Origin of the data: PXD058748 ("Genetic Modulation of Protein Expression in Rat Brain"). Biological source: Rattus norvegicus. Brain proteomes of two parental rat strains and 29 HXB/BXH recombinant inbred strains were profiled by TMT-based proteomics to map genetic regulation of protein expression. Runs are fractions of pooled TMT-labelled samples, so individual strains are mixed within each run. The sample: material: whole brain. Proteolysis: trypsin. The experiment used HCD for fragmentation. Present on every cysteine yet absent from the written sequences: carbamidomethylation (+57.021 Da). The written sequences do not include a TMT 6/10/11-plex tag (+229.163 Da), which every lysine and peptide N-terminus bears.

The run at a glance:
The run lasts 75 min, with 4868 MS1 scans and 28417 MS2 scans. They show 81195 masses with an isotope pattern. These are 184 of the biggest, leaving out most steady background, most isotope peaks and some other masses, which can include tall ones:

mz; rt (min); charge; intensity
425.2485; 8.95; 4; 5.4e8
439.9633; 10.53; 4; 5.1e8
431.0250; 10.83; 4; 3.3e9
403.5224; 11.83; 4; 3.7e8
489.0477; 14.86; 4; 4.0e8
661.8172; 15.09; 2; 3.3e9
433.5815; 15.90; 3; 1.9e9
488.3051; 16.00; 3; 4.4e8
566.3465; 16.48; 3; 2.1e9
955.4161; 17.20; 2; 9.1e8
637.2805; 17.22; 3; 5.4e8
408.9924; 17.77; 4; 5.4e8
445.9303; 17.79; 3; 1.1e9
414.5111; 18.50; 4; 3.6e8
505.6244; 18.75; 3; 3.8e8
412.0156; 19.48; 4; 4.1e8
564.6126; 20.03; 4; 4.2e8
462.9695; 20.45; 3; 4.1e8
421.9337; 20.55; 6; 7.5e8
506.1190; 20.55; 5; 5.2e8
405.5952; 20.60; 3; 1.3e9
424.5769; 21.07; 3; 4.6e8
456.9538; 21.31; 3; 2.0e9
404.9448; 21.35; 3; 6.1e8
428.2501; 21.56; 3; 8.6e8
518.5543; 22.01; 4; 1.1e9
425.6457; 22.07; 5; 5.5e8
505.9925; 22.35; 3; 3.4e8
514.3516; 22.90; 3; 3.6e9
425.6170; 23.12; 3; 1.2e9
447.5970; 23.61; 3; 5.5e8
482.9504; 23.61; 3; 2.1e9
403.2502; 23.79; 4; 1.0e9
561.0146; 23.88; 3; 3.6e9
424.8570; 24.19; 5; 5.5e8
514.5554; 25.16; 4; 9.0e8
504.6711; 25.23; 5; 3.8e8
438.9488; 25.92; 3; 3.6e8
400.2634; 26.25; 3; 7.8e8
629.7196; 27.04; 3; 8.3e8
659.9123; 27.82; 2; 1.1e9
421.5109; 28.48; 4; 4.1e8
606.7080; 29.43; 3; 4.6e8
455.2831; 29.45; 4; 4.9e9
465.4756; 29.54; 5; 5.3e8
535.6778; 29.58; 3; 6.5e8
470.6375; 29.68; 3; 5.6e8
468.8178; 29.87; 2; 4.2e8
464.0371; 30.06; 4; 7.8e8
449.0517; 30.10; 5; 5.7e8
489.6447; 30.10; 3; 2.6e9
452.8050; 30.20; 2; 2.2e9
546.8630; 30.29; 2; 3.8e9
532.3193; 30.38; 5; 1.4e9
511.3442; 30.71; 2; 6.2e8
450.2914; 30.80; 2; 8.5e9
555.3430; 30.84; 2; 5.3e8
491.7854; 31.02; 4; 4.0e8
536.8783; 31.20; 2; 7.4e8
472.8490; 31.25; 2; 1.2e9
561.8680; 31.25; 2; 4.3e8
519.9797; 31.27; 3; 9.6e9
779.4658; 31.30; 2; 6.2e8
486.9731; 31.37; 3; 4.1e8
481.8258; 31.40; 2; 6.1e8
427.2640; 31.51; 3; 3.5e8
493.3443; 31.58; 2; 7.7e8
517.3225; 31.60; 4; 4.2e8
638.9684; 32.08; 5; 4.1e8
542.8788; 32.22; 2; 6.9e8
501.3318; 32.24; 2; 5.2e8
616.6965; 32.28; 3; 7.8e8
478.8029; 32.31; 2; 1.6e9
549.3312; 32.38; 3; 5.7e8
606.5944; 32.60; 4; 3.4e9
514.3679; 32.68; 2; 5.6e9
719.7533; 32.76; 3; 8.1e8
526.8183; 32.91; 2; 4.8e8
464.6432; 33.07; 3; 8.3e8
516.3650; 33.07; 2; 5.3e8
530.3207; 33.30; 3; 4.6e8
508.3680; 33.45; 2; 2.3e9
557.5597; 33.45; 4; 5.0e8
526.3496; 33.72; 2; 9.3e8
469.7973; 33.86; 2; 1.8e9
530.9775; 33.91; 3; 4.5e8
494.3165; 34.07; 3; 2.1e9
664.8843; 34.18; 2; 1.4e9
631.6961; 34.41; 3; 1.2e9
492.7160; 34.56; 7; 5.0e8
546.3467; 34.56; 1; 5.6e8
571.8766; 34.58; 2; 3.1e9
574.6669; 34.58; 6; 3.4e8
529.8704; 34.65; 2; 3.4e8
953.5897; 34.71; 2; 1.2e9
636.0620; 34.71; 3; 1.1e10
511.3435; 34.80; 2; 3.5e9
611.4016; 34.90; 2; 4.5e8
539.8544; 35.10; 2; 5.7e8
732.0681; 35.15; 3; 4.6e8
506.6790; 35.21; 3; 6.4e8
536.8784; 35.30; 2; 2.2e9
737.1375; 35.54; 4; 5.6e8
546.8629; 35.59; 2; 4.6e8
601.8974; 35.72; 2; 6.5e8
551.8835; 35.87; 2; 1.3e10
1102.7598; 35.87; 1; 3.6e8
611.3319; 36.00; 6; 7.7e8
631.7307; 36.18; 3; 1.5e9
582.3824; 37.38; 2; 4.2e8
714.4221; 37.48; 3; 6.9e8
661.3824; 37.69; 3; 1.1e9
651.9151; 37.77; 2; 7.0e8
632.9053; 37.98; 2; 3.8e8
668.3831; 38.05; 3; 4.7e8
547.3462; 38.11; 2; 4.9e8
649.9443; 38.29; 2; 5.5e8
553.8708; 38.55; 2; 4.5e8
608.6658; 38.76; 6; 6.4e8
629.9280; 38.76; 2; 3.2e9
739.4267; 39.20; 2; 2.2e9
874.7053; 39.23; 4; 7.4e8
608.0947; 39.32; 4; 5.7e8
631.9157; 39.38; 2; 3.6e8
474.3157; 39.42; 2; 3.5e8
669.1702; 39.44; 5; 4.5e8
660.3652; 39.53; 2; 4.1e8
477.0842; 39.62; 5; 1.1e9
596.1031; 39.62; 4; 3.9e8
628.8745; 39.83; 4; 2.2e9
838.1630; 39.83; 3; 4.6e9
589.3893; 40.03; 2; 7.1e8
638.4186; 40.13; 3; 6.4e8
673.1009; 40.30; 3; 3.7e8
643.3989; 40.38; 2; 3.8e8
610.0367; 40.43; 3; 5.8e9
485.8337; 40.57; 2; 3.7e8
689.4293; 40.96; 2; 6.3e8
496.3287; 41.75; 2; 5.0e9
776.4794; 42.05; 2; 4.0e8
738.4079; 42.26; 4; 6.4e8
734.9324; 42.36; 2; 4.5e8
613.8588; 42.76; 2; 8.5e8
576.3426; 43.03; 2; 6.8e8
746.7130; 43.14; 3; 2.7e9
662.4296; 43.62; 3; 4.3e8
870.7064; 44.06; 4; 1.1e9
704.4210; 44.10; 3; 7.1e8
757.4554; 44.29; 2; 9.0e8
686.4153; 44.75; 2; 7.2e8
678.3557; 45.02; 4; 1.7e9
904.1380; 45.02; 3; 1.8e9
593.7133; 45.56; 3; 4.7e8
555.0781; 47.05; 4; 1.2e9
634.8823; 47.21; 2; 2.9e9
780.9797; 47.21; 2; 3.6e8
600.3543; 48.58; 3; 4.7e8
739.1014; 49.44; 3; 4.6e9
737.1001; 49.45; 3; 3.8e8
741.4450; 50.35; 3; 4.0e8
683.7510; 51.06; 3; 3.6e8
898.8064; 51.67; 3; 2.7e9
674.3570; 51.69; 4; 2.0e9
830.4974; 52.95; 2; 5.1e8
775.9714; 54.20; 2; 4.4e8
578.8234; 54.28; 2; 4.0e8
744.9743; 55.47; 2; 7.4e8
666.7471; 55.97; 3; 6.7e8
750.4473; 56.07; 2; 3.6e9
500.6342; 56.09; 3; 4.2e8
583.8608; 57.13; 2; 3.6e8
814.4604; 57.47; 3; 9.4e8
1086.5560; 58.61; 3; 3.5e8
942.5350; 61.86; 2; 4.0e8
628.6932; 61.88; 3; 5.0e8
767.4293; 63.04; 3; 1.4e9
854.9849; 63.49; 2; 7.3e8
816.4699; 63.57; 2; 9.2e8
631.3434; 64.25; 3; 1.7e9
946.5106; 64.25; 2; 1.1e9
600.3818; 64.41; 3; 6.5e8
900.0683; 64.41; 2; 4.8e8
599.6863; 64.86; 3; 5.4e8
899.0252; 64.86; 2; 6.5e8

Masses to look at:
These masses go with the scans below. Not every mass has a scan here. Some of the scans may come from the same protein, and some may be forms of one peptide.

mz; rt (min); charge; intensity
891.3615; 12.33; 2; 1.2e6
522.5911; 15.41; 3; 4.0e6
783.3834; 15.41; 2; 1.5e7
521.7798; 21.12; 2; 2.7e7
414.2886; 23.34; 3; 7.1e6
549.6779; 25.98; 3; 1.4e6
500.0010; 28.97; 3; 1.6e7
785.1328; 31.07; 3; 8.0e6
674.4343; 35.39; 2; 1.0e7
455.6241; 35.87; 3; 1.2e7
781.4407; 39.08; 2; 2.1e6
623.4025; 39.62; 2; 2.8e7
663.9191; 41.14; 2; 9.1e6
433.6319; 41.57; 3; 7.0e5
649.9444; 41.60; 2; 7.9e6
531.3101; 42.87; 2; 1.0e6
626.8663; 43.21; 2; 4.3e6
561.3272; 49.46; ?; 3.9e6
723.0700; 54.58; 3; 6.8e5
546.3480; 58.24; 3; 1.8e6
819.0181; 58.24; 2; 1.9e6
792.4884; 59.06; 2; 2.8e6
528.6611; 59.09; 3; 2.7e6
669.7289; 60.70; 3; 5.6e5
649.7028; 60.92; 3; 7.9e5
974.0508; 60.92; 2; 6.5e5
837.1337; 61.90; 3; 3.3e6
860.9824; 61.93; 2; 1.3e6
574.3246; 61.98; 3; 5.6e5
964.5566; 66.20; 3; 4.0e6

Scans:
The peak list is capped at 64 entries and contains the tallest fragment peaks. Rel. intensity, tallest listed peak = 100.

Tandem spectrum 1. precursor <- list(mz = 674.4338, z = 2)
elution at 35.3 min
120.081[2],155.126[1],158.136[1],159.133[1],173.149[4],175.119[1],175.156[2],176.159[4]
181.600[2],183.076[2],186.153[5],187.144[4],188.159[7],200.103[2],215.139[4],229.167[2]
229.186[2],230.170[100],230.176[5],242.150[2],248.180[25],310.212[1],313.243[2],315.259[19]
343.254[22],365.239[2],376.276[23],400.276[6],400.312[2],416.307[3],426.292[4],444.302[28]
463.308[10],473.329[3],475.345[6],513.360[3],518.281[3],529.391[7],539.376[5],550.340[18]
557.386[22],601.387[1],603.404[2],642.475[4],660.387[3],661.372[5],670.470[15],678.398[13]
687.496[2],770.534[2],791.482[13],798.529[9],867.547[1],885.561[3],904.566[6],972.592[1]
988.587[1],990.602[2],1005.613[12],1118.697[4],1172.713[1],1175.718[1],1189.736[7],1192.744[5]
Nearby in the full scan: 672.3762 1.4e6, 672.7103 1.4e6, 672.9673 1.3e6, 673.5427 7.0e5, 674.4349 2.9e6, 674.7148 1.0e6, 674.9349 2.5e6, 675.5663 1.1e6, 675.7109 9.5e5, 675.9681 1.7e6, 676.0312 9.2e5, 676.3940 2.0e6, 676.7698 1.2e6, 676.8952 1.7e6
Assigned peaks:
  376.28 y(1) +K
  463.31 y(2) +S
  550.34 y(3) +S
  678.40 y(4) +Q
  791.48 y(5) +L
  904.57 y(6) +L
  1005.61 y(7) +T
  343.25 b(1) +I
  444.30 b(2) +T
  557.39 b(3) +L
  670.47 b(4) +L
  798.53 b(5) +Q
  885.56 b(6) +S
  972.59 b(7) +S
  660.39 y(4)-H2O
  661.37 y(4)-NH3
  988.59 y(7)-NH3
  426.29 b(2)-H2O
  539.38 b(3)-H2O
  867.55 b(6)-H2O
  315.26 a(1)
  416.31 a(2)
  529.39 a(3)
  642.48 a(4)
  770.53 a(5)
  187.14 int. TL-CO
  215.14 int. TL
  242.15 int. LQ
  230.17 intact tag
Top candidate: ITLLQSSK (99%)
Source protein: Cap binding complex dependent translation initiation factor (Ctif, D3ZD47)

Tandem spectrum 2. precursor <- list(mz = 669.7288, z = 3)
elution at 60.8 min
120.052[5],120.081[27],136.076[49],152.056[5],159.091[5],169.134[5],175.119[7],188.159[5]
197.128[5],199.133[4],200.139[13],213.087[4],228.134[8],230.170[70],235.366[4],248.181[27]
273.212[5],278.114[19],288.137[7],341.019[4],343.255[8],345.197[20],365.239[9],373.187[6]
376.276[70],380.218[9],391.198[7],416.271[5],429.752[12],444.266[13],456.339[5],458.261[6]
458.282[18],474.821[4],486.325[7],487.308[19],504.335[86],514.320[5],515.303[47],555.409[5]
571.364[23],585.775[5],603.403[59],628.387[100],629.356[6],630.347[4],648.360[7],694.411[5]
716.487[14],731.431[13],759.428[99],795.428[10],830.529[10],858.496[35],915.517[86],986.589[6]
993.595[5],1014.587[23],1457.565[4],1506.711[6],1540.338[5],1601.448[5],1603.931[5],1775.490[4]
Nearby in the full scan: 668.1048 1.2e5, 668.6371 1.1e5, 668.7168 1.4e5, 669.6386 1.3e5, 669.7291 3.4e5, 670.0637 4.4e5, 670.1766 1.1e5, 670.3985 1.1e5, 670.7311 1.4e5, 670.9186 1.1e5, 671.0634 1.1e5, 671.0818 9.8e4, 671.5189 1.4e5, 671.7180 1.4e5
Assigned peaks:
  376.28 y(1) +K
  504.34 y(2) +Q
  603.40 y(3) +V
  716.49 y(4) +L
  830.53 y(5) +N
  993.60 y(6) +Y
  345.20 b(1) +D
  444.27 b(2) +V
  515.30 b(3) +A
  628.39 b(4) +L
  759.43 b(5) +M
  858.50 b(6) +V
  915.52 b(7) +G
  1014.59 b(8) +V
  486.33 y(2)-H2O
  416.27 a(2)
  487.31 a(3)
  731.43 a(5)
  986.59 a(8)
  200.14 int. NL-CO
  228.13 int. NL
  278.11 int. YN
  288.14 int. MVG
  391.20 int. YNL
  136.08 Imm-Y
  230.17 intact tag
Top candidate: DVALMVGVYNLVQK (99%)
Source protein: X-ray repair cross-complementing protein 6 (G22p1, Q8VIB1)

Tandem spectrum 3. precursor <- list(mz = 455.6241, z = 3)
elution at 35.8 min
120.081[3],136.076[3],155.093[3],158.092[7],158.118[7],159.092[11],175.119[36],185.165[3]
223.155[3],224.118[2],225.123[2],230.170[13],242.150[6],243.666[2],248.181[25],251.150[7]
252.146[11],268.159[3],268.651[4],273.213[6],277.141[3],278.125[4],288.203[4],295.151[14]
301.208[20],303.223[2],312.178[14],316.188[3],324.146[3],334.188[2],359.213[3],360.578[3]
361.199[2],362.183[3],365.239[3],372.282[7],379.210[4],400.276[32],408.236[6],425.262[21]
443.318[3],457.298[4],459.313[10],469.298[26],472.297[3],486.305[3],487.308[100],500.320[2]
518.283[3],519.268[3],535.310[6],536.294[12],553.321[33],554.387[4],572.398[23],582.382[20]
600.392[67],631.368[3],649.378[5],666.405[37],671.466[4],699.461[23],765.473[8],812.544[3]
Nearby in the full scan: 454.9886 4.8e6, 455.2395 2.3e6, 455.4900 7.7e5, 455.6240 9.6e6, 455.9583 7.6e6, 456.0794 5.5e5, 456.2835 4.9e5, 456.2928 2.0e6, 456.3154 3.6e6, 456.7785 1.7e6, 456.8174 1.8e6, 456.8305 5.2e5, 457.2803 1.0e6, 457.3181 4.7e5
Assigned peaks:
  175.12 y(1) +R
  312.18 y(2) +H
  425.26 y(3) +L
  553.32 y(4) +Q
  666.41 y(5) +L
  765.47 y(6) +V
  301.21 b(1) +A
  400.28 b(2) +V
  487.31 b(3) +S
  600.39 b(4) +L
  699.46 b(5) +V
  812.54 b(6) +L
  158.09 y(1)-NH3
  295.15 y(2)-NH3
  408.24 y(3)-NH3
  535.31 y(4)-H2O
  536.29 y(4)-NH3
  268.65 y(4)-NH3++
  649.38 y(5)-NH3
  469.30 b(3)-H2O
  582.38 b(4)-H2O
  273.21 a(1)
  372.28 a(2)
  459.31 a(3)
  572.40 a(4)
  671.47 a(5)
  223.16 int. LH-CO
  242.15 int. LQ
  251.15 int. LH
  379.21 int. QLH
  230.17 intact tag
Top candidate: AVSLVLQLHR (99%)
Source protein: Acyl-CoA-binding domain-containing protein 6 (Acbd6, Q5RJK8)

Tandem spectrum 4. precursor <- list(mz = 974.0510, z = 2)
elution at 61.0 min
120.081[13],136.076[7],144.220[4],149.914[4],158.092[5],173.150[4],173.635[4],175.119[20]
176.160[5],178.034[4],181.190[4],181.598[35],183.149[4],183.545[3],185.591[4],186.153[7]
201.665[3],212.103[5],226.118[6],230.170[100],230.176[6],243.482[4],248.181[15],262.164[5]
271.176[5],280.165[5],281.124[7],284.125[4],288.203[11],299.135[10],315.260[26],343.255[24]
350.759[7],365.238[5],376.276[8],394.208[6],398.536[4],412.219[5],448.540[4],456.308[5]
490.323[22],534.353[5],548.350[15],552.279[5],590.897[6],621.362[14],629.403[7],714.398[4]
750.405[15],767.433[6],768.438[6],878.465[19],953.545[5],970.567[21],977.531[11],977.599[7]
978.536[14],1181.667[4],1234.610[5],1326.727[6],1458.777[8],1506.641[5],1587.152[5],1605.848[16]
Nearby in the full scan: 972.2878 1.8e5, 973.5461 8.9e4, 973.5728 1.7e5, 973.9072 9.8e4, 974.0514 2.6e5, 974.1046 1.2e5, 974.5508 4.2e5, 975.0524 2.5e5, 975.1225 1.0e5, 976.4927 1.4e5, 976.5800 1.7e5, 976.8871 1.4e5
Assigned peaks:
  175.12 y(1) +R
  288.20 y(2) +L
  970.57 y(10)
  1326.73 y(13) +EQV
  343.26 b(1) +I
  490.32 b(2) +F
  621.36 b(3) +M
  750.41 b(4) +E
  878.47 b(5) +Q
  977.53 b(6) +V
  158.09 y(1)-NH3
  271.18 y(2)-NH3
  953.55 y(10)-NH3
  315.26 a(1)
  212.10 int. PGG
  299.14 int. PGGS
  412.22 int. PGGSL
  120.08 Imm-F
  230.17 intact tag
Top candidate: IFMEQVPGGSLSALLR (99%)
Source protein: mitogen-activated protein kinase kinase kinase (Map3k5, A0A8I6AEL0)

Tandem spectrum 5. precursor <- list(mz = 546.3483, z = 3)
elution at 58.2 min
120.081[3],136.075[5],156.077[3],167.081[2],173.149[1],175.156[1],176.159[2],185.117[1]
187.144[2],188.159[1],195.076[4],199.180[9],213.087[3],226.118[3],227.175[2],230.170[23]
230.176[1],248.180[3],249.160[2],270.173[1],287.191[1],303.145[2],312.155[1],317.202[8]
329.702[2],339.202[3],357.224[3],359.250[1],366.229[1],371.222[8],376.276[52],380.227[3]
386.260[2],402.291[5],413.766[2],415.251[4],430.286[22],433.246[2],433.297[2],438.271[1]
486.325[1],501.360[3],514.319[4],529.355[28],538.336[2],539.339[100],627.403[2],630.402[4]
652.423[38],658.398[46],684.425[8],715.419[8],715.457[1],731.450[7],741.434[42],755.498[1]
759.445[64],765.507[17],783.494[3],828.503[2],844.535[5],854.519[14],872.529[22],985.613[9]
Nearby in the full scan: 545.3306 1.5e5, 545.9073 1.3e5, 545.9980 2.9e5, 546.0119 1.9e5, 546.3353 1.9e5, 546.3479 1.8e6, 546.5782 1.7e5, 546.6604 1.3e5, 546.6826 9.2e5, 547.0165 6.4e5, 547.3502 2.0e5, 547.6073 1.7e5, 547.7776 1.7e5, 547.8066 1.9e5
Assigned peaks:
  376.28 y(1) +K
  539.34 y(2) +Y
  270.17 y(2)++
  652.42 y(3) +I
  765.51 y(4) +L
  317.20 b(1) +S
  430.29 b(2) +I
  529.36 b(3) +V
  658.40 b(4) +E
  759.45 b(5) +T
  872.53 b(6) +I
  985.61 b(7) +L
  359.25 y(1)-NH3
  741.43 b(5)-H2O
  854.52 b(6)-H2O
  402.29 a(2)
  501.36 a(3)
  630.40 a(4)
  731.45 a(5)
  844.54 a(6)
  199.18 int. IL-CO
  227.18 int. IL
  136.08 Imm-Y
  230.17 intact tag
Top candidate: SIVETILIYK (99%)
Source protein: mitogen-activated protein kinase kinase kinase (Map3k5, A0A8I6AEL0)

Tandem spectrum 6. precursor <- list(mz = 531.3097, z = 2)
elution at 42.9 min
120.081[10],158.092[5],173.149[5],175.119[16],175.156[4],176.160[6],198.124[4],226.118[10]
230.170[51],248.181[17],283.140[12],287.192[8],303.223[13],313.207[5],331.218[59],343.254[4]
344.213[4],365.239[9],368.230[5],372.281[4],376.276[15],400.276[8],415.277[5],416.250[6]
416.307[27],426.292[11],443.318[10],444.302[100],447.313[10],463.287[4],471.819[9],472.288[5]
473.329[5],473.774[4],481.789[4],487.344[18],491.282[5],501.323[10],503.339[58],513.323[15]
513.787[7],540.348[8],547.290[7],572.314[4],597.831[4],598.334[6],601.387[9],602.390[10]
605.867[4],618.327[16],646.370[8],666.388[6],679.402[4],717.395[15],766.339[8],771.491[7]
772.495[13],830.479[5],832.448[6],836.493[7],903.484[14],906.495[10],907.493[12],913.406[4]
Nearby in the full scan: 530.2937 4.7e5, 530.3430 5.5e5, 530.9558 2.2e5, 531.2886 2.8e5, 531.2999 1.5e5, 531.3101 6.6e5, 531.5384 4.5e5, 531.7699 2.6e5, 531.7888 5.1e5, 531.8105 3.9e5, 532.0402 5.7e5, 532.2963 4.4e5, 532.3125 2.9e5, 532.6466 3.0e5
Assigned peaks:
  175.12 y(1) +R
  646.37 y(6)
  416.25 b(1) +W
  547.29 b(2) +M
  618.33 b(3) +A
  717.40 b(4) +V
  830.48 b(5) +L
  158.09 y(1)-NH3
  230.17 intact tag
Top candidate: WMAVLGR (85%); alternatively other (15%)
Source protein: FYVE, RhoGEF and PH domain-containing protein 1 (Fgd1, A0A8I5ZMG2)

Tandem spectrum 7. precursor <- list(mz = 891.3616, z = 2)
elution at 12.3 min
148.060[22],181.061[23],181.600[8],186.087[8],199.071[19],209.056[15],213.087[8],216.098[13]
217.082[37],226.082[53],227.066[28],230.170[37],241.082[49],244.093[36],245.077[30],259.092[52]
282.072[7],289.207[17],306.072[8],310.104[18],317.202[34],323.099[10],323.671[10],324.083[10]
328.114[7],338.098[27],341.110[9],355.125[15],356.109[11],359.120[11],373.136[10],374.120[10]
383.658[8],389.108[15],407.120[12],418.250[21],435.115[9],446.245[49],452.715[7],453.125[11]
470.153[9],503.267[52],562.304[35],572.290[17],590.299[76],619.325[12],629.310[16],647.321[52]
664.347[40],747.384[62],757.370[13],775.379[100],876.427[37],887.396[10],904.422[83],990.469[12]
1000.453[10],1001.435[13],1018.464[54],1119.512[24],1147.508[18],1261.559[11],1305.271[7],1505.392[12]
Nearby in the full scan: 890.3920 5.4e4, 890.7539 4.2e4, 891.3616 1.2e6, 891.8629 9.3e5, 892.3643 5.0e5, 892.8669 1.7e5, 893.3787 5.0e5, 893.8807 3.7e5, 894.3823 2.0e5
Assigned peaks:
  148.06 y(1) +E
  317.20 b(1) +S
  446.25 b(2) +E
  503.27 b(3) +G
  590.30 b(4) +S
  647.32 b(5) +G
  775.38 b(6) +Q
  904.42 b(7) +E
  1018.46 b(8) +N
  1147.51 b(9) +E
  1261.56 b(10) +N
  259.09 y(2)-H2O
  374.12 y(3)-H2O
  572.29 b(4)-H2O
  629.31 b(5)-H2O
  757.37 b(6)-H2O
  887.40 b(7)-NH3
  1000.45 b(8)-H2O
  1001.44 b(8)-NH3
  289.21 a(1)
  418.25 a(2)
  562.30 a(4)
  619.33 a(5)
  747.38 a(6)
  876.43 a(7)
  990.47 a(8)
  1119.51 a(9)
  186.09 int. GQ
  216.10 int. EN-CO
  217.08 int. ED-CO
  226.08 int. EN-H2O
  227.07 int. ED-H2O
  244.09 int. EN
  245.08 int. ED
  341.11 int. NED-H2O
  355.13 int. ENE-H2O
  359.12 int. NED
  373.14 int. ENE
  230.17 intact tag
Top candidate: SEGSGQENENEDEE (99%)
Source protein: DDB1- and CUL4-associated factor 6 (Dcaf6, D4A8L4)

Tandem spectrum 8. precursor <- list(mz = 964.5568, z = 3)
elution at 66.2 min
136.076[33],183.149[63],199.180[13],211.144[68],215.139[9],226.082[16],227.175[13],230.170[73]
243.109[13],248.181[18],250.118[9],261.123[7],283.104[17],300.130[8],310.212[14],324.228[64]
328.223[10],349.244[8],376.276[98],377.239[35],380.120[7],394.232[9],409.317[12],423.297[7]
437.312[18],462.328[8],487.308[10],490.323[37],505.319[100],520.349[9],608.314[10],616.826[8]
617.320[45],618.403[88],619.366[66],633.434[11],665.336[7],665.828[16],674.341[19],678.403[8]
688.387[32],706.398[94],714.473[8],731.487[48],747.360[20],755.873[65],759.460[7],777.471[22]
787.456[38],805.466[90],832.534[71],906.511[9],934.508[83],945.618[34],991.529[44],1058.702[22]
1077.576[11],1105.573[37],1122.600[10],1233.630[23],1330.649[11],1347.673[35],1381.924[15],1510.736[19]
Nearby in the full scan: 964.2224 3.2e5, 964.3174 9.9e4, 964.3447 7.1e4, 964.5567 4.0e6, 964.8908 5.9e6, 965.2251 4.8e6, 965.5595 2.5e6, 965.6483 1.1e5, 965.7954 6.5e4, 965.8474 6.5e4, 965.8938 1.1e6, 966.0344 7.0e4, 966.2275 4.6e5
Assigned peaks:
  376.28 y(1) +K
  505.32 y(2) +E
  618.40 y(3) +L
  731.49 y(4) +L
  832.53 y(5) +T
  945.62 y(6) +L
  1058.70 y(7) +L
  1381.92 y(10) +PLL
  377.24 b(1) +F
  490.32 b(2) +L
  619.37 b(3) +E
  706.40 b(4) +S
  805.47 b(5) +V
  934.51 b(6) +E
  991.53 b(7) +G
  1105.57 b(8) +N
  1233.63 b(9) +Q
  1347.67 b(10) +N
  1510.74 b(11) +Y
  487.31 y(2)-H2O
  688.39 b(4)-H2O
  787.46 b(5)-H2O
  1330.65 b(10)-NH3
  349.24 a(1)
  462.33 a(2)
  678.40 a(4)
  777.47 a(5)
  906.51 a(6)
  1077.58 a(8)
  183.15 int. PL-CO
  199.18 int. LL-CO
  211.14 int. PL
  215.14 int. LT
  227.18 int. LL
  243.11 int. NQ
  261.12 int. YP
  300.13 int. GNQ
  310.21 int. LLT-H2O
  324.23 int. PLL
  328.22 int. LLT
  437.31 int. PLLL
  136.08 Imm-Y
  230.17 intact tag
Top candidate: FLESVEGNQNYPLLLLTLLEK (99%)
Source protein: Exportin-2 (Cse1l, A0ABK0L107)

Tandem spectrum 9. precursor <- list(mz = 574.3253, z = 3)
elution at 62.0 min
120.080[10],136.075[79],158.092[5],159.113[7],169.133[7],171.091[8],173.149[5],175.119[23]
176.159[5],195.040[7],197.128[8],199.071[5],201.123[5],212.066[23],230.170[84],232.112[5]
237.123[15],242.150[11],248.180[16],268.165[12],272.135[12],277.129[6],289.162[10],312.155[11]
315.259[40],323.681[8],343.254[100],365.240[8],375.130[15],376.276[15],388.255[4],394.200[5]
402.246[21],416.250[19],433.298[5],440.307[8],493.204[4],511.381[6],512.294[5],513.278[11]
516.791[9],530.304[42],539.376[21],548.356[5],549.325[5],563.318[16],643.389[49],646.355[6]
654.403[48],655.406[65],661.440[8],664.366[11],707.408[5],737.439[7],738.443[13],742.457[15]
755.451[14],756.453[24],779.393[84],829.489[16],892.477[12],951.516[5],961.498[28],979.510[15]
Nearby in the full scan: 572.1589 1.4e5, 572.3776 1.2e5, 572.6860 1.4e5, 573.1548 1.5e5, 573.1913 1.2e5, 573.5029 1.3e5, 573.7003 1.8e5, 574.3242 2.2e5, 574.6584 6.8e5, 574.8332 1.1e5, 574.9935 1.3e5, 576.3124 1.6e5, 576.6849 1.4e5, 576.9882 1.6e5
Assigned peaks:
  175.12 y(1) +R
  289.16 y(2) +N
  402.25 y(3) +L
  530.30 y(4) +Q
  643.39 y(5) +L
  742.46 y(6) +V
  829.49 y(7) +S
  416.25 b(1) +W
  563.32 b(2) +F
  664.37 b(3) +T
  779.39 b(4) +D
  892.48 b(5) +L
  979.51 b(6) +S
  158.09 y(1)-NH3
  272.14 y(2)-NH3
  512.29 y(4)-H2O
  513.28 y(4)-NH3
  646.36 b(3)-H2O
  961.50 b(6)-H2O
  388.26 a(1)
  951.52 a(6)
  120.08 Imm-F
  230.17 intact tag
Top candidate: WFTDLSVLQLNR (99%)
Source protein: Dedicator of cytokinesis 7 (Dock7, A0A8I6ACL2)

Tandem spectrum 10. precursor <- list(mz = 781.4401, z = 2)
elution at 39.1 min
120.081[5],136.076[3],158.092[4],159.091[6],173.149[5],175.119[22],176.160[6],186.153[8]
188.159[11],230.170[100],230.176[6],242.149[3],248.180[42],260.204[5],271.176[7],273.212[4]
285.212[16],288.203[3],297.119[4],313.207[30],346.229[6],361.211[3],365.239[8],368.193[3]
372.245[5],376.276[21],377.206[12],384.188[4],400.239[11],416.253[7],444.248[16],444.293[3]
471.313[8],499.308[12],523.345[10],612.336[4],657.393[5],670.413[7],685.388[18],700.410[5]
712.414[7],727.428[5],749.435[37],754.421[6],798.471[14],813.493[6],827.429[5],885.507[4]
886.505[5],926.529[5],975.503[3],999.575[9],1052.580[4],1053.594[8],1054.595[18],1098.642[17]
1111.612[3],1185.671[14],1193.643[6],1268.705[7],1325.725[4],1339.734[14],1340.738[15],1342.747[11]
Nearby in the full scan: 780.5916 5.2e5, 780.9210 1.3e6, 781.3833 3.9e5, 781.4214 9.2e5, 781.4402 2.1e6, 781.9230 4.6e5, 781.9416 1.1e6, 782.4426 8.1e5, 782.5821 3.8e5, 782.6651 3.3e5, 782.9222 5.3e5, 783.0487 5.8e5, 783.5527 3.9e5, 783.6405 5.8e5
Assigned peaks:
  175.12 y(1) +R
  288.20 y(2) +L
  444.29 y(4) +GV
  700.41 y(6) +QQ
  813.49 y(7) +L
  999.58 y(8) +W
  1098.64 y(9) +V
  1185.67 y(10) +S
  377.21 b(1) +M[Oxidation]
  158.09 y(1)-NH3
  271.18 y(2)-NH3
  400.24 b(2)-CH4SO
  499.31 b(3)-CH4SO
  685.39 b(4)-CH4SO
  926.53 b(6)-CH4SO
  1054.60 b(7)-CH4SO
  1111.61 b(8)-CH4SO
  749.44 p-CH4SO++
  159.09 Imm-W
  230.17 intact tag
Top candidate: M[Oxidation]SVWLQQGVLR (99%)
Source protein: Anaphase-promoting complex subunit 2 (Anapc2, F7EWF8)
Further peaks fit a co-eluting peptide: M[Oxidation]MPASQFFK (2+, m/z 780.92): y(1) 376.28, y(2) 523.35, y(3) 670.41, y(4) 798.47, y(5) 885.51, y(7) 1053.59

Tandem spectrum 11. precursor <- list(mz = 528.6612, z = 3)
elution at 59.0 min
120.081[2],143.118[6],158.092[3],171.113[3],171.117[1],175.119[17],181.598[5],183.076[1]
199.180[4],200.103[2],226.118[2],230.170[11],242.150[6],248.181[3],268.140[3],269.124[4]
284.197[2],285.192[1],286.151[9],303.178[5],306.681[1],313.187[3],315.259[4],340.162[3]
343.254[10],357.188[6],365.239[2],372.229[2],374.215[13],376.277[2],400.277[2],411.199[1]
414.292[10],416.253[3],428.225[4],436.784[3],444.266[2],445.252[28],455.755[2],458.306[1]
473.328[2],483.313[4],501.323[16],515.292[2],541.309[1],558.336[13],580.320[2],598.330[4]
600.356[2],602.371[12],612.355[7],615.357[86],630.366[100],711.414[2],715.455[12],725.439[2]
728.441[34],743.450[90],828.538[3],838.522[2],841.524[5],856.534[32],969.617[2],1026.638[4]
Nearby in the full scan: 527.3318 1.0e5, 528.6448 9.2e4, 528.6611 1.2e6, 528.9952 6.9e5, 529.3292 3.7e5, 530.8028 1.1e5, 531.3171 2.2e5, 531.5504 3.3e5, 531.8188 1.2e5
Assigned peaks:
  175.12 y(1) +R
  303.18 y(2) +Q
  374.22 y(3) +A
  445.25 y(4) +A
  558.34 y(5) +L
  615.36 y(6) +G
  728.44 y(7) +L
  841.52 y(8) +L
  343.25 b(1) +L
  414.29 b(2) +A
  501.32 b(3) +S
  630.37 b(4) +E
  743.45 b(5) +L
  856.53 b(6) +L
  969.62 b(7) +L
  1026.64 b(8) +G
  158.09 y(1)-NH3
  286.15 y(2)-NH3
  357.19 y(3)-NH3
  428.23 y(4)-NH3
  541.31 y(5)-NH3
  598.33 y(6)-NH3
  711.41 y(7)-NH3
  483.31 b(3)-H2O
  612.36 b(4)-H2O
  725.44 b(5)-H2O
  838.52 b(6)-H2O
  315.26 a(1)
  473.33 a(3)
  602.37 a(4)
  715.46 a(5)
  828.54 a(6)
  143.12 int. LG-CO
  171.11 int. LG
  200.10 int. AQ
  242.15 int. GLA
  284.20 int. LLG
  313.19 int. GLAA
  230.17 intact tag
Top candidate: LASELLLGLAAQR (99%)
Source protein: HECT and RLD domain containing E3 ubiquitin protein ligase family member 1 (Herc1, A0A0G2JTT6)

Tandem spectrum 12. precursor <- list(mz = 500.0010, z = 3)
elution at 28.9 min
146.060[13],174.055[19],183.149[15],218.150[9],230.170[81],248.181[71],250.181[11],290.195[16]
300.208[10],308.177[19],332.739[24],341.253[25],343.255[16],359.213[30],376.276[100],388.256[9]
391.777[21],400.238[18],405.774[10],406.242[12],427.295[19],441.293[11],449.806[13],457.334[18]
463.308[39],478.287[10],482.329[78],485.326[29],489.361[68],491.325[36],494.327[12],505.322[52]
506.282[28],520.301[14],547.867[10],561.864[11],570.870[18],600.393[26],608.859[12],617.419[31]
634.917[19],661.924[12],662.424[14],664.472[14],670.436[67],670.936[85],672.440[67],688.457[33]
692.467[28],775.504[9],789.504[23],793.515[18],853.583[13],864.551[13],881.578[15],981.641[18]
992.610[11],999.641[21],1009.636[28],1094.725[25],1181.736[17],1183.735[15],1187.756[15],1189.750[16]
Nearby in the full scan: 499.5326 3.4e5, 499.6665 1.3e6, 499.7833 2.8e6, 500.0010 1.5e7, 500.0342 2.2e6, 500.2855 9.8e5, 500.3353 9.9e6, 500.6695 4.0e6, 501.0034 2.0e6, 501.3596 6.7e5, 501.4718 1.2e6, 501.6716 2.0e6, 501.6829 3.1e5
Assigned peaks:
  376.28 y(1) +K
  489.36 y(2) +L
  617.42 y(3) +Q
  688.46 y(4) +A
  789.50 y(5) +T
  999.64 y(7) +PI
  343.26 b(1) +L
  250.18 b(2)++ +R
  405.77 b(5)++ +PIT
  881.58 b(6) +A
  441.29 b(6)++
  1009.64 b(7) +Q
  505.32 b(7)++
  561.86 b(8)++ +L
  600.39 y(3)-NH3
  482.33 b(2)-NH3
  290.20 b(3)-NH3++
  692.47 b(4)-NH3
  793.52 b(5)-NH3
  864.55 b(6)-NH3
  992.61 b(7)-NH3
  853.58 a(6)
  981.64 a(7)
  494.33 p-NH3+++
  230.17 intact tag
Top candidate: LRPITAQLK (99%)
Source protein: Dedicator of cytokinesis 7 (Dock7, A0A8I6ACL2)

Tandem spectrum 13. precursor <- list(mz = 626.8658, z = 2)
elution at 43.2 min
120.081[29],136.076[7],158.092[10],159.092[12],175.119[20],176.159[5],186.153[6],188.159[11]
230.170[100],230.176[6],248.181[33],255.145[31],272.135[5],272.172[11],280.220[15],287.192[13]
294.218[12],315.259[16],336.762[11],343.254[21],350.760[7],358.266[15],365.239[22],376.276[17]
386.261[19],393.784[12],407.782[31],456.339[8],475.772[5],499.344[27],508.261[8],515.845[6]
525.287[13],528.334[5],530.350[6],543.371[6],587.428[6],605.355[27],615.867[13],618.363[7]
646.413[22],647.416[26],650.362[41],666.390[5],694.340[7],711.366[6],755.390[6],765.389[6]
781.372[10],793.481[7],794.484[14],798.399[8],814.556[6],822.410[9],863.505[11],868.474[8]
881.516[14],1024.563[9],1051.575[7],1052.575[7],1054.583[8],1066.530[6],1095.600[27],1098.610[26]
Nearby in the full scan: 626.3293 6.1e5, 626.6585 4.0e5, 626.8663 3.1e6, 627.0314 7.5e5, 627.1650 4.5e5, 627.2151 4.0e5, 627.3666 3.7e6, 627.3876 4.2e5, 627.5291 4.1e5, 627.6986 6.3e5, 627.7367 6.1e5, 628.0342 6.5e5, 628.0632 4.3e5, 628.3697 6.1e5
Assigned peaks:
  175.12 y(1) +R
  272.17 y(2) +P
  287.19 b(1) +G
  386.26 b(2) +V
  499.34 b(3) +L
  646.41 b(4) +F
  793.48 b(5) +F
  158.09 y(1)-NH3
  255.15 y(2)-NH3
  358.27 a(2)
  120.08 Imm-F
  230.17 intact tag
Top candidate: GVLFFSTPR (99%)
Source protein: Anaphase-promoting complex subunit 2 (Anapc2, F7EWF8)

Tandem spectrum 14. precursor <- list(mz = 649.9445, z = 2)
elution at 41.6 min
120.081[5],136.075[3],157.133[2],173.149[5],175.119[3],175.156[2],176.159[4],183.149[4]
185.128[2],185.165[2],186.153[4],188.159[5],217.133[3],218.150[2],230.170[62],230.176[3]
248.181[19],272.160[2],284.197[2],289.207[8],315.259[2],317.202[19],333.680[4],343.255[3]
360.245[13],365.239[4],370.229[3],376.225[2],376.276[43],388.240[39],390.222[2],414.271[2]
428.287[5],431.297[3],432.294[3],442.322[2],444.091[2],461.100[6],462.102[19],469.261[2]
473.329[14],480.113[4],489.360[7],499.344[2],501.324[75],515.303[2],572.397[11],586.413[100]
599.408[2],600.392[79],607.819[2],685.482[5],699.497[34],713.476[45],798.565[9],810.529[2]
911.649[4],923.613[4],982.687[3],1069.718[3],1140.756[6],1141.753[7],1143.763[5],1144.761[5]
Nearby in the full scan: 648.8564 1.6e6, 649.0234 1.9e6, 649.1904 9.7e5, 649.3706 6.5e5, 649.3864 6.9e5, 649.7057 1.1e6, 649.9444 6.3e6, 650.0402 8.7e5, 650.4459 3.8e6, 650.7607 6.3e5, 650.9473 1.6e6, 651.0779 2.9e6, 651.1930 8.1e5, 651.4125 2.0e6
Assigned peaks:
  376.28 y(1) +K
  489.36 y(2) +I
  586.41 y(3) +P
  699.50 y(4) +L
  798.57 y(5) +V
  911.65 y(6) +L
  982.69 y(7) +A
  317.20 b(1) +S
  388.24 b(2) +A
  501.32 b(3) +L
  600.39 b(4) +V
  713.48 b(5) +L
  810.53 b(6) +P
  923.61 b(7) +I
  370.23 b(2)-H2O
  289.21 a(1)
  360.25 a(2)
  473.33 a(3)
  572.40 a(4)
  685.48 a(5)
  157.13 int. AL-CO
  185.13 int. AL
  284.20 int. ALV
  230.17 intact tag
Top candidate: SALVLPIK (99%)
Source protein: Transmembrane protein 130 (Tmem130, A0ABK0M060)

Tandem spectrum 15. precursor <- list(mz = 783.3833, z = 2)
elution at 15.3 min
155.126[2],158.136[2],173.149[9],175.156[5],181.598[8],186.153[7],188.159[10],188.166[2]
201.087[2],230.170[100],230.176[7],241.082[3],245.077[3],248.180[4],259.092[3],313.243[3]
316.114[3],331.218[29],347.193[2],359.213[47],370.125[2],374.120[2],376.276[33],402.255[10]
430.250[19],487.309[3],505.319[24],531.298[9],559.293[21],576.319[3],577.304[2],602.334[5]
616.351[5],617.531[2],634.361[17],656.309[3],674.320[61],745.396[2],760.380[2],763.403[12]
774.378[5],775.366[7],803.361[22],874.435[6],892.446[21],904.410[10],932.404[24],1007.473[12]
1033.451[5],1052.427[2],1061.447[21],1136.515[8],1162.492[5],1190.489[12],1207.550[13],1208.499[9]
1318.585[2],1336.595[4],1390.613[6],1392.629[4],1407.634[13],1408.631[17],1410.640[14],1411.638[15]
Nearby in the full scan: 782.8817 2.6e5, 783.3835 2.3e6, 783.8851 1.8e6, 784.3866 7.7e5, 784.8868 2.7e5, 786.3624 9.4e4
Assigned peaks:
  376.28 y(1) +K
  505.32 y(2) +E
  634.36 y(3) +E
  763.40 y(4) +E
  892.45 y(5) +E
  1007.47 y(6) +D
  1136.52 y(7) +E
  1207.55 y(8) +A
  359.21 b(1) +E
  430.25 b(2) +A
  559.29 b(3) +E
  674.32 b(4) +D
  803.36 b(5) +E
  932.40 b(6) +E
  1061.45 b(7) +E
  1190.49 b(8) +E
  487.31 y(2)-H2O
  616.35 y(3)-H2O
  745.40 y(4)-H2O
  874.44 y(5)-H2O
  656.31 b(4)-H2O
  331.22 a(1)
  402.26 a(2)
  531.30 a(3)
  775.37 a(5)
  904.41 a(6)
  1033.45 a(7)
  1162.49 a(8)
  774.38 p-H2O++
  201.09 int. AE
  241.08 int. EE-H2O
  245.08 int. ED
  259.09 int. EE
  316.11 int. AED
  374.12 int. EDE
  230.17 intact tag
Top candidate: EAEDEEEEK (99%)
Source protein: Translational activator of cytochrome c oxidase 1 (Taco1, B2RYT9)

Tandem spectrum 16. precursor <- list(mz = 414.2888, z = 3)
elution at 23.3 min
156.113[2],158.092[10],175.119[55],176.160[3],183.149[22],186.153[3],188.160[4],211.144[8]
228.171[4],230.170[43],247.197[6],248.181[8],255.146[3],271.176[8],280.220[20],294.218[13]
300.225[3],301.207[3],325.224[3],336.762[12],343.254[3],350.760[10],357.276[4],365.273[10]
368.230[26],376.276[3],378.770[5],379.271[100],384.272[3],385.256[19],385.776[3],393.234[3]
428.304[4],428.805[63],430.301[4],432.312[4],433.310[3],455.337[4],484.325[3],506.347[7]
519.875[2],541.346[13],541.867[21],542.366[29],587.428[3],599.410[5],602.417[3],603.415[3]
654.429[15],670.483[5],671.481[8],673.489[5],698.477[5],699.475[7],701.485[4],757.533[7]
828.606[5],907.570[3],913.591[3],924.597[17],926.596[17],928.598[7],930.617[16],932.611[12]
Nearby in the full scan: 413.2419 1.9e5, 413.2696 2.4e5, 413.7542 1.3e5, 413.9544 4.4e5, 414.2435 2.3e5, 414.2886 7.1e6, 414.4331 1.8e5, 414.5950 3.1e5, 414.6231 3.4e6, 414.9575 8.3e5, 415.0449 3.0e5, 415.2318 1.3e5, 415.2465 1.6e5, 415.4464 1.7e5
Assigned peaks:
  175.12 y(1) +R
  385.26 y(3) +PI
  484.33 y(4) +V
  541.35 y(5) +G
  271.18 y(5)++
  654.43 y(6) +L
  587.43 b(1) +K
  294.22 b(1)++
  350.76 b(2)++ +L
  757.53 b(3) +G
  379.27 b(3)++
  428.81 b(4)++ +V
  158.09 y(1)-NH3
  368.23 y(3)-NH3
  183.15 int. PI-CO
  211.14 int. PI
  230.17 intact tag
Top candidate: KLGVPIR (98%)
Source protein: Na(+)/H(+) exchange regulatory cofactor NHE-RF1 (Nherf1, Q9JJ19)

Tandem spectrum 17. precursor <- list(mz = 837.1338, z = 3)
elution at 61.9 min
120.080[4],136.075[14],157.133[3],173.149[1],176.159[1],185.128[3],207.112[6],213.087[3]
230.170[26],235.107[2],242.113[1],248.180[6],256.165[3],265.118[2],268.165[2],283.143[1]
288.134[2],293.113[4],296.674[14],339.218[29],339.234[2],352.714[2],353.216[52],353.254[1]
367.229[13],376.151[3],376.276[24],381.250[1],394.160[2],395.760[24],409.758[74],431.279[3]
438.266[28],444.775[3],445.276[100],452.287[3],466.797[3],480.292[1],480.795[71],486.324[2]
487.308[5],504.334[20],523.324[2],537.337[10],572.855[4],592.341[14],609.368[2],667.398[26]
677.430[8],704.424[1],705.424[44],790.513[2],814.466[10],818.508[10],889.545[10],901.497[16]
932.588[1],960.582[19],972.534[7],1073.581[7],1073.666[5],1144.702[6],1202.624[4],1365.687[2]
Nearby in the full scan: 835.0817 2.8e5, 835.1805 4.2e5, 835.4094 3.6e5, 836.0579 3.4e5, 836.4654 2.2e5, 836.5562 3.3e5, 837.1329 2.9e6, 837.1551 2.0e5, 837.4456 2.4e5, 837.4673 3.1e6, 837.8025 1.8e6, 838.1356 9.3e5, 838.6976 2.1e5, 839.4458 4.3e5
Assigned peaks:
  376.28 y(1) +K
  504.33 y(2) +Q
  667.40 y(3) +Y
  814.47 y(4) +F
  901.50 y(5) +S
  972.53 y(6) +A
  1073.58 y(7) +T
  1202.62 y(8) +E
  1365.69 y(9) +Y
  367.23 b(1) +H
  438.27 b(2) +A
  268.17 b(3)++ +P
  592.34 b(4) +G
  296.67 b(4)++
  705.42 b(5) +L
  353.22 b(5)++
  818.51 b(6) +I
  409.76 b(6)++
  889.55 b(7) +A
  445.28 b(7)++
  960.58 b(8) +A
  480.80 b(8)++
  1073.67 b(9) +L
  537.34 b(9)++
  1144.70 b(10) +A
  572.86 b(10)++
  486.32 y(2)-H2O
  487.31 y(2)-NH3
  339.23 a(1)
  677.43 a(5)
  790.51 a(6)
  932.59 a(8)
  157.13 int. IA-CO
  185.13 int. IA
  207.11 int. AY-CO
  235.11 int. AY
  256.17 int. IAA
  265.12 int. YE-CO
  293.11 int. YE
  376.15 int. YET-H2O
  381.25 int. PGLI
  394.16 int. YET
  452.29 int. PGLIA
  523.32 int. PGLIAA
  120.08 Imm-F
  136.08 Imm-Y
  230.17 intact tag
Top candidate: HAPGLIAALAYETASFYQK (99%)
Source protein: BRO1 domain-containing protein BROX (Brox, Q4V8K5)

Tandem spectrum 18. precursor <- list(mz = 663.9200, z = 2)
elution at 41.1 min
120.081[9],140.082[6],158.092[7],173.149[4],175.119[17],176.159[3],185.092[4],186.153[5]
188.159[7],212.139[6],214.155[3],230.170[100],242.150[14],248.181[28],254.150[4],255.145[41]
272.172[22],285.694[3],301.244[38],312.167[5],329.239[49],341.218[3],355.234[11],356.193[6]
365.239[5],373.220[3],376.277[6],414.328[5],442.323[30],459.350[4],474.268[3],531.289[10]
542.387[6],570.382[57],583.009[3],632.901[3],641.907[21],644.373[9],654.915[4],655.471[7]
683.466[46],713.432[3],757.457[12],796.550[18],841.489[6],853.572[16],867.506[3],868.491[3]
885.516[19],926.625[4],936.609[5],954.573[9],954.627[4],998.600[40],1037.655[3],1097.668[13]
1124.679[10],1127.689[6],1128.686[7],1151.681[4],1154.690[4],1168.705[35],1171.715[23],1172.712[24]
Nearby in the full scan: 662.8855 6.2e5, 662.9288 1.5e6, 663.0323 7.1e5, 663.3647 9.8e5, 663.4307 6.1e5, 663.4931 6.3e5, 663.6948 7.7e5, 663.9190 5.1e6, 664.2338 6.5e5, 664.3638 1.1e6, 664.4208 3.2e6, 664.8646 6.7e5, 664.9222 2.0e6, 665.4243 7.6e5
Assigned peaks:
  175.12 y(1) +R
  272.17 y(2) +P
  373.22 y(3) +T
  474.27 y(4) +T
  531.29 y(5) +G
  644.37 y(6) +L
  757.46 y(7) +L
  885.52 y(8) +Q
  998.60 y(9) +I
  329.24 b(1) +V
  442.32 b(2) +I
  570.38 b(3) +Q
  683.47 b(4) +L
  796.55 b(5) +L
  853.57 b(6) +G
  954.63 b(7) +T
  158.09 y(1)-NH3
  255.15 y(2)-NH3
  356.19 y(3)-NH3
  867.51 y(8)-H2O
  868.49 y(8)-NH3
  936.61 b(7)-H2O
  1037.66 b(8)-H2O
  301.24 a(1)
  414.33 a(2)
  542.39 a(3)
  655.47 a(4)
  926.63 a(7)
  654.92 p-H2O++
  214.16 int. IQ-CO
  242.15 int. IQ
  355.23 int. IQL
  230.17 intact tag
Top candidate: VIQLLGTTPR (99%)
Source protein: Focadhesin (Focad, F1LU27)

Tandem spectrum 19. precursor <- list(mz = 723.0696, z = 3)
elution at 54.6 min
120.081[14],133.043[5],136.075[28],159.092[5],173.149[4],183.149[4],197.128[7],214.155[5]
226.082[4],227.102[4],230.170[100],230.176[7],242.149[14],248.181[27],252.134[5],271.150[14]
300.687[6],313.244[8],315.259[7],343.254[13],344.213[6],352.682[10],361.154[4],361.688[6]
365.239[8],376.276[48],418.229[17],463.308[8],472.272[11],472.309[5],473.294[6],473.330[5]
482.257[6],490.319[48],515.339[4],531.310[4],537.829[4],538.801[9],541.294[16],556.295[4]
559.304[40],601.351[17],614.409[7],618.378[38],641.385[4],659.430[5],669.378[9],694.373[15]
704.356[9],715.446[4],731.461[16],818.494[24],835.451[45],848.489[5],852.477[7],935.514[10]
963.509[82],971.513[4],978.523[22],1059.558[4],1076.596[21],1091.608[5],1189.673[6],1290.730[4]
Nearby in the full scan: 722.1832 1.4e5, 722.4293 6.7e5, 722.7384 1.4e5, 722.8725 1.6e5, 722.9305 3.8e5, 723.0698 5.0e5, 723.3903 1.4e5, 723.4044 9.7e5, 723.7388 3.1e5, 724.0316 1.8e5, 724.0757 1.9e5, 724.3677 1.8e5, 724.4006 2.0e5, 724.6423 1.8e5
Assigned peaks:
  376.28 y(1) +K
  490.32 y(2) +N
  618.38 y(3) +Q
  731.46 y(4) +L
  818.49 y(5) +S
  978.52 y(6) +C
  1091.61 y(7) +L
  344.21 b(1) +N
  472.27 b(2) +Q
  559.30 b(3) +S
  835.45 b(5) +YL
  963.51 b(6) +Q
  1076.60 b(7) +L
  1189.67 b(8) +L
  472.31 y(2)-H2O
  473.29 y(2)-NH3
  601.35 y(3)-NH3
  541.29 b(3)-H2O
  704.36 b(4)-H2O
  1059.56 b(7)-NH3
  531.31 a(3)
  935.51 a(6)
  214.16 int. LQ-CO
  242.15 int. LQ
  361.15 int. LCS
  133.04 Imm-C(cam)
  136.08 Imm-Y
  230.17 intact tag
Top candidate: NQSYLQLLCSLQNK (99%)
Source protein: Outer kinetochore KNL1 complex subunit ZWINT (Zwint, Q8VIL3)

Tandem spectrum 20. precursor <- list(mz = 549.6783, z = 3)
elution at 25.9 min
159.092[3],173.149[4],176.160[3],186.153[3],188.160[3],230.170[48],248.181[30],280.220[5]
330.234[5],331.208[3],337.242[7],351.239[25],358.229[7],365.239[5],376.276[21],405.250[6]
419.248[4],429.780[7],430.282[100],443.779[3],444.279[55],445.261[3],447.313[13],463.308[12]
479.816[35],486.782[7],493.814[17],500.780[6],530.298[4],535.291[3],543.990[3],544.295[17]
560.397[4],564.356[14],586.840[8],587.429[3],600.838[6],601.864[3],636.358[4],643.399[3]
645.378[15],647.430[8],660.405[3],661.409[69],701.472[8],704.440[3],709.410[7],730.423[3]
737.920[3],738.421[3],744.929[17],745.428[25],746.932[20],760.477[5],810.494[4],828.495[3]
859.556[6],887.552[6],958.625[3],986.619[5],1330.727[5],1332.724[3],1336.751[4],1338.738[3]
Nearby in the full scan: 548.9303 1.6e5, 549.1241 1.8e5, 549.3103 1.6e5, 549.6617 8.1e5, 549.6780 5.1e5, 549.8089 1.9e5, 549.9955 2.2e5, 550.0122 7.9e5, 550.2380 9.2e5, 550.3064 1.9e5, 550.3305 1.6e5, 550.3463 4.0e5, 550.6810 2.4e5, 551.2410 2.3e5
Assigned peaks:
  376.28 y(1) +K
  463.31 y(2) +S
  564.36 y(3) +T
  661.41 y(4) +P
  331.21 y(4)++
  760.48 y(5) +V
  587.43 b(1) +K
  701.47 b(2) +N
  351.24 b(2)++
  887.55 b(3) +W
  444.28 b(3)++
  986.62 b(4) +V
  493.81 b(4)++
  643.40 y(4)-H2O
  859.56 a(3)
  958.63 a(4)
  159.09 Imm-W
  230.17 intact tag
Top candidate: KNWVPTSK (99%)
Source protein: Homer protein homolog 1 (Homer1, Q9Z214)

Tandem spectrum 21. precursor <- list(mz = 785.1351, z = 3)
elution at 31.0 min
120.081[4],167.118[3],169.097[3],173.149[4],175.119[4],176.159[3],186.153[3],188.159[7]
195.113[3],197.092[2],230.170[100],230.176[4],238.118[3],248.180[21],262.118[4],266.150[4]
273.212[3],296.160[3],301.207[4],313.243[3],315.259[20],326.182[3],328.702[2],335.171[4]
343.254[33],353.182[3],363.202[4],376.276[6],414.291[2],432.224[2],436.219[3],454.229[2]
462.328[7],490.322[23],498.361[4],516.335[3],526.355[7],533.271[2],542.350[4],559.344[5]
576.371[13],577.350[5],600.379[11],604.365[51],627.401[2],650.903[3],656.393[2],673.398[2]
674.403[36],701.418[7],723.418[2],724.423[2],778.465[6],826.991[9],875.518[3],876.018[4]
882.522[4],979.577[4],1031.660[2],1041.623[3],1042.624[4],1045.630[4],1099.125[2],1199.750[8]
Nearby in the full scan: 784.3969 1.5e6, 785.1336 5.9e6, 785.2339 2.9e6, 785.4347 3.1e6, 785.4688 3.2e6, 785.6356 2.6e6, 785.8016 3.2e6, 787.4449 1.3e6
Assigned peaks:
  376.28 y(1) +K
  577.35 y(3) +SN
  674.40 y(4) +P
  1031.66 y(5) +K
  516.34 y(5)++
  1199.75 y(7) +PA
  600.38 y(7)++
  650.90 y(8)++ +T
  778.47 y(11)++ +PAS
  826.99 y(12)++ +P
  875.52 y(13)++ +P
  343.25 b(1) +L
  490.32 b(2) +F
  604.37 b(3) +N
  701.42 b(4) +P
  559.34 y(3)-H2O
  656.39 y(4)-H2O
  328.70 y(4)-H2O++
  315.26 a(1)
  462.33 a(2)
  576.37 a(3)
  167.12 int. PP-CO
  169.10 int. PA
  195.11 int. PP
  262.12 int. FN
  266.15 int. PPA
  353.18 int. PPAS
  363.20 int. PPPA
  454.23 int. PPAST
  526.36 int. PAK
  542.35 int. KPS
  627.40 int. TPAK
  120.08 Imm-F
  230.17 intact tag
  876.02 y(13)++ 13C
Top candidate: LFNPPPASTPAKPSNK (99%)
Source protein: Transmembrane anterior posterior transformation 1 (Tapt1, A0A8I6A632)

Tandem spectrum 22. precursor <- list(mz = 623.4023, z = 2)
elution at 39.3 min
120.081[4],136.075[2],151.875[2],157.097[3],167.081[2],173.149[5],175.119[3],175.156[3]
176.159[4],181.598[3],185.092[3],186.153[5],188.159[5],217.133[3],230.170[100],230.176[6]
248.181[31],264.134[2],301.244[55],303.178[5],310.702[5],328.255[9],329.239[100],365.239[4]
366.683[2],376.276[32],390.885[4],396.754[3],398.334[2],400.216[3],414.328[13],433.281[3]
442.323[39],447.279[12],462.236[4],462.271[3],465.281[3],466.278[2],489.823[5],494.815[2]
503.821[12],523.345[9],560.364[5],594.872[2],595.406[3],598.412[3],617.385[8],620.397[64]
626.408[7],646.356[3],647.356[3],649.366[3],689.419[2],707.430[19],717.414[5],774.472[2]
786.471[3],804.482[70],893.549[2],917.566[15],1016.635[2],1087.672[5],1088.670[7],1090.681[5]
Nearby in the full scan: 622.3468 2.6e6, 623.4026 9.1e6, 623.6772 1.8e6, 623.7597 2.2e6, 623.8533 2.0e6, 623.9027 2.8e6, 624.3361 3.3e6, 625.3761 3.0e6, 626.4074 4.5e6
Assigned peaks:
  376.28 y(1) +K
  523.35 y(2) +F
  620.40 y(3) +P
  707.43 y(4) +S
  804.48 y(5) +P
  917.57 y(6) +I
  329.24 b(1) +V
  442.32 b(2) +I
  626.41 b(4) +PS
  689.42 y(4)-H2O
  786.47 y(5)-H2O
  301.24 a(1)
  414.33 a(2)
  598.41 a(4)
  157.10 int. PS-CO
  167.08 int. PS-H2O
  185.09 int. PS
  120.08 Imm-F
  230.17 intact tag
Top candidate: VIPSPFK (90%)
Source protein: Serine hydroxymethyltransferase (Shmt2, A6HQW0)

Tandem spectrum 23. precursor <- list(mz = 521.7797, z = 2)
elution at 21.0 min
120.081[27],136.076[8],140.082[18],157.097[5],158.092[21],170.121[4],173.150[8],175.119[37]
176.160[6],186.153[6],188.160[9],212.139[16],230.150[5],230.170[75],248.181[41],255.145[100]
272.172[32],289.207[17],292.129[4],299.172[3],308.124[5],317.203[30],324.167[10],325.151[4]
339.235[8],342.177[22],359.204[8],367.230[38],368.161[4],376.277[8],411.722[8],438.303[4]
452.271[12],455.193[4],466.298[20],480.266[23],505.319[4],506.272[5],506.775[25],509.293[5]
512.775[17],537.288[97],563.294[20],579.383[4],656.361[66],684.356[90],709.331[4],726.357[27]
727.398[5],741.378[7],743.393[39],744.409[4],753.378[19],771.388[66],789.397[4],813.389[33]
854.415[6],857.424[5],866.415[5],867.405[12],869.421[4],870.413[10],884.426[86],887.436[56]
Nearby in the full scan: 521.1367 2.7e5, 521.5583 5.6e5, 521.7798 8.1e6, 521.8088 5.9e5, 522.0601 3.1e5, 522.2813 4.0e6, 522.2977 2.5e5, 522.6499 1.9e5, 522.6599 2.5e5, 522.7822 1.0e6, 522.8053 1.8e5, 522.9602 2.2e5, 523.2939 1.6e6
Assigned peaks:
  175.12 y(1) +R
  272.17 y(2) +P
  359.20 y(3) +S
  506.27 y(4) +F
  563.29 y(5) +G
  726.36 y(6) +Y
  317.20 b(1) +S
  480.27 b(2) +Y
  537.29 b(3) +G
  684.36 b(4) +F
  771.39 b(5) +S
  158.09 y(1)-NH3
  255.15 y(2)-NH3
  342.18 y(3)-NH3
  709.33 y(6)-NH3
  753.38 b(5)-H2O
  289.21 a(1)
  452.27 a(2)
  509.29 a(3)
  656.36 a(4)
  743.39 a(5)
  512.78 p-H2O++
  292.13 int. GFS
  368.16 int. YGF
  455.19 int. YGFS
  120.08 Imm-F
  136.08 Imm-Y
  230.17 intact tag
Top candidate: SYGFSPR (99%)
Source protein: Tyrosine-protein phosphatase non-receptor type substrate 1 (Sirpa, P97710)

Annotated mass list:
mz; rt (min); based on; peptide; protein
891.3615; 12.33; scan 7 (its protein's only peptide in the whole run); SEGSGQENENEDEE; Dcaf6 (rests on one peptide)
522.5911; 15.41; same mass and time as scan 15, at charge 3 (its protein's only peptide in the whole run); EAEDEEEEK; Taco1 (rests on one peptide)
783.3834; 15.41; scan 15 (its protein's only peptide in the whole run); EAEDEEEEK; Taco1 (rests on one peptide)
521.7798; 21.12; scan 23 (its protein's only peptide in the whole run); SYGFSPR; Sirpa (rests on one peptide)
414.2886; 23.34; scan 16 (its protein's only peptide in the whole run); KLGVPIR; Nherf1 (rests on one peptide)
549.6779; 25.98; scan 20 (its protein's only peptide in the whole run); KNWVPTSK; Homer1 (rests on one peptide)
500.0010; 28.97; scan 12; LRPITAQLK; Dock7
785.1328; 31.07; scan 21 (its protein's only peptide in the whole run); LFNPPPASTPAKPSNK; Tapt1 (rests on one peptide)
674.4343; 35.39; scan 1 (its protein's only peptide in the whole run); ITLLQSSK; Ctif (rests on one peptide)
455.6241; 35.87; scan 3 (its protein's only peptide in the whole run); AVSLVLQLHR; Acbd6 (rests on one peptide)
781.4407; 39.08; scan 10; M[Oxidation]SVWLQQGVLR; Anapc2
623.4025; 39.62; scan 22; VIPSPFK; Shmt2
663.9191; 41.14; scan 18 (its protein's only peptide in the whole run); VIQLLGTTPR; Focad (rests on one peptide)
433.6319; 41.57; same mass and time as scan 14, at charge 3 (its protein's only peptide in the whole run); SALVLPIK; Tmem130 (rests on one peptide)
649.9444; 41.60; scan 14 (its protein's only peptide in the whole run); SALVLPIK; Tmem130 (rests on one peptide)
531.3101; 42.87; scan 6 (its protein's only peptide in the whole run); WMAVLGR; Fgd1 (rests on one peptide)
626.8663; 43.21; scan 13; GVLFFSTPR; Anapc2
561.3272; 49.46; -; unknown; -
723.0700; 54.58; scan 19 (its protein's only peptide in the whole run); NQSYLQLLCSLQNK; Zwint (rests on one peptide)
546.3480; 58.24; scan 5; SIVETILIYK; Map3k5
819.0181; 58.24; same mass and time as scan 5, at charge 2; SIVETILIYK; Map3k5
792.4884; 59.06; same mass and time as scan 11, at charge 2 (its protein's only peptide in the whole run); LASELLLGLAAQR; Herc1 (rests on one peptide)
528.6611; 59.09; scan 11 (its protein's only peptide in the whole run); LASELLLGLAAQR; Herc1 (rests on one peptide)
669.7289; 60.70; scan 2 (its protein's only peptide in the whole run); DVALMVGVYNLVQK; G22p1 (rests on one peptide)
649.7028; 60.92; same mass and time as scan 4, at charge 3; IFMEQVPGGSLSALLR; Map3k5
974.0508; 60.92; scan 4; IFMEQVPGGSLSALLR; Map3k5
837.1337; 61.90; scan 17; HAPGLIAALAYETASFYQK; Brox
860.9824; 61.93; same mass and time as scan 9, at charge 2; WFTDLSVLQLNR; Dock7
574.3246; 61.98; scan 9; WFTDLSVLQLNR; Dock7
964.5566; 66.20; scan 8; FLESVEGNQNYPLLLLTLLEK; Cse1l

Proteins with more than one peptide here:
- Scans 4 and 5: 2 peptides of mitogen-activated protein kinase kinase kinase (Map3k5, A0A8I6AEL0). These scans cover residues 520-529 and 759-774 of its 1381 residues.
- Scans 9 and 12: 2 peptides of Dedicator of cytokinesis 7 (Dock7, A0A8I6ACL2). These scans cover residues 502-510 and 1347-1358 of its 2131 residues.
- Scans 10 and 13: 2 peptides of Anaphase-promoting complex subunit 2 (Anapc2, F7EWF8). These scans cover residues 173-181 and 771-781 of its 897 residues.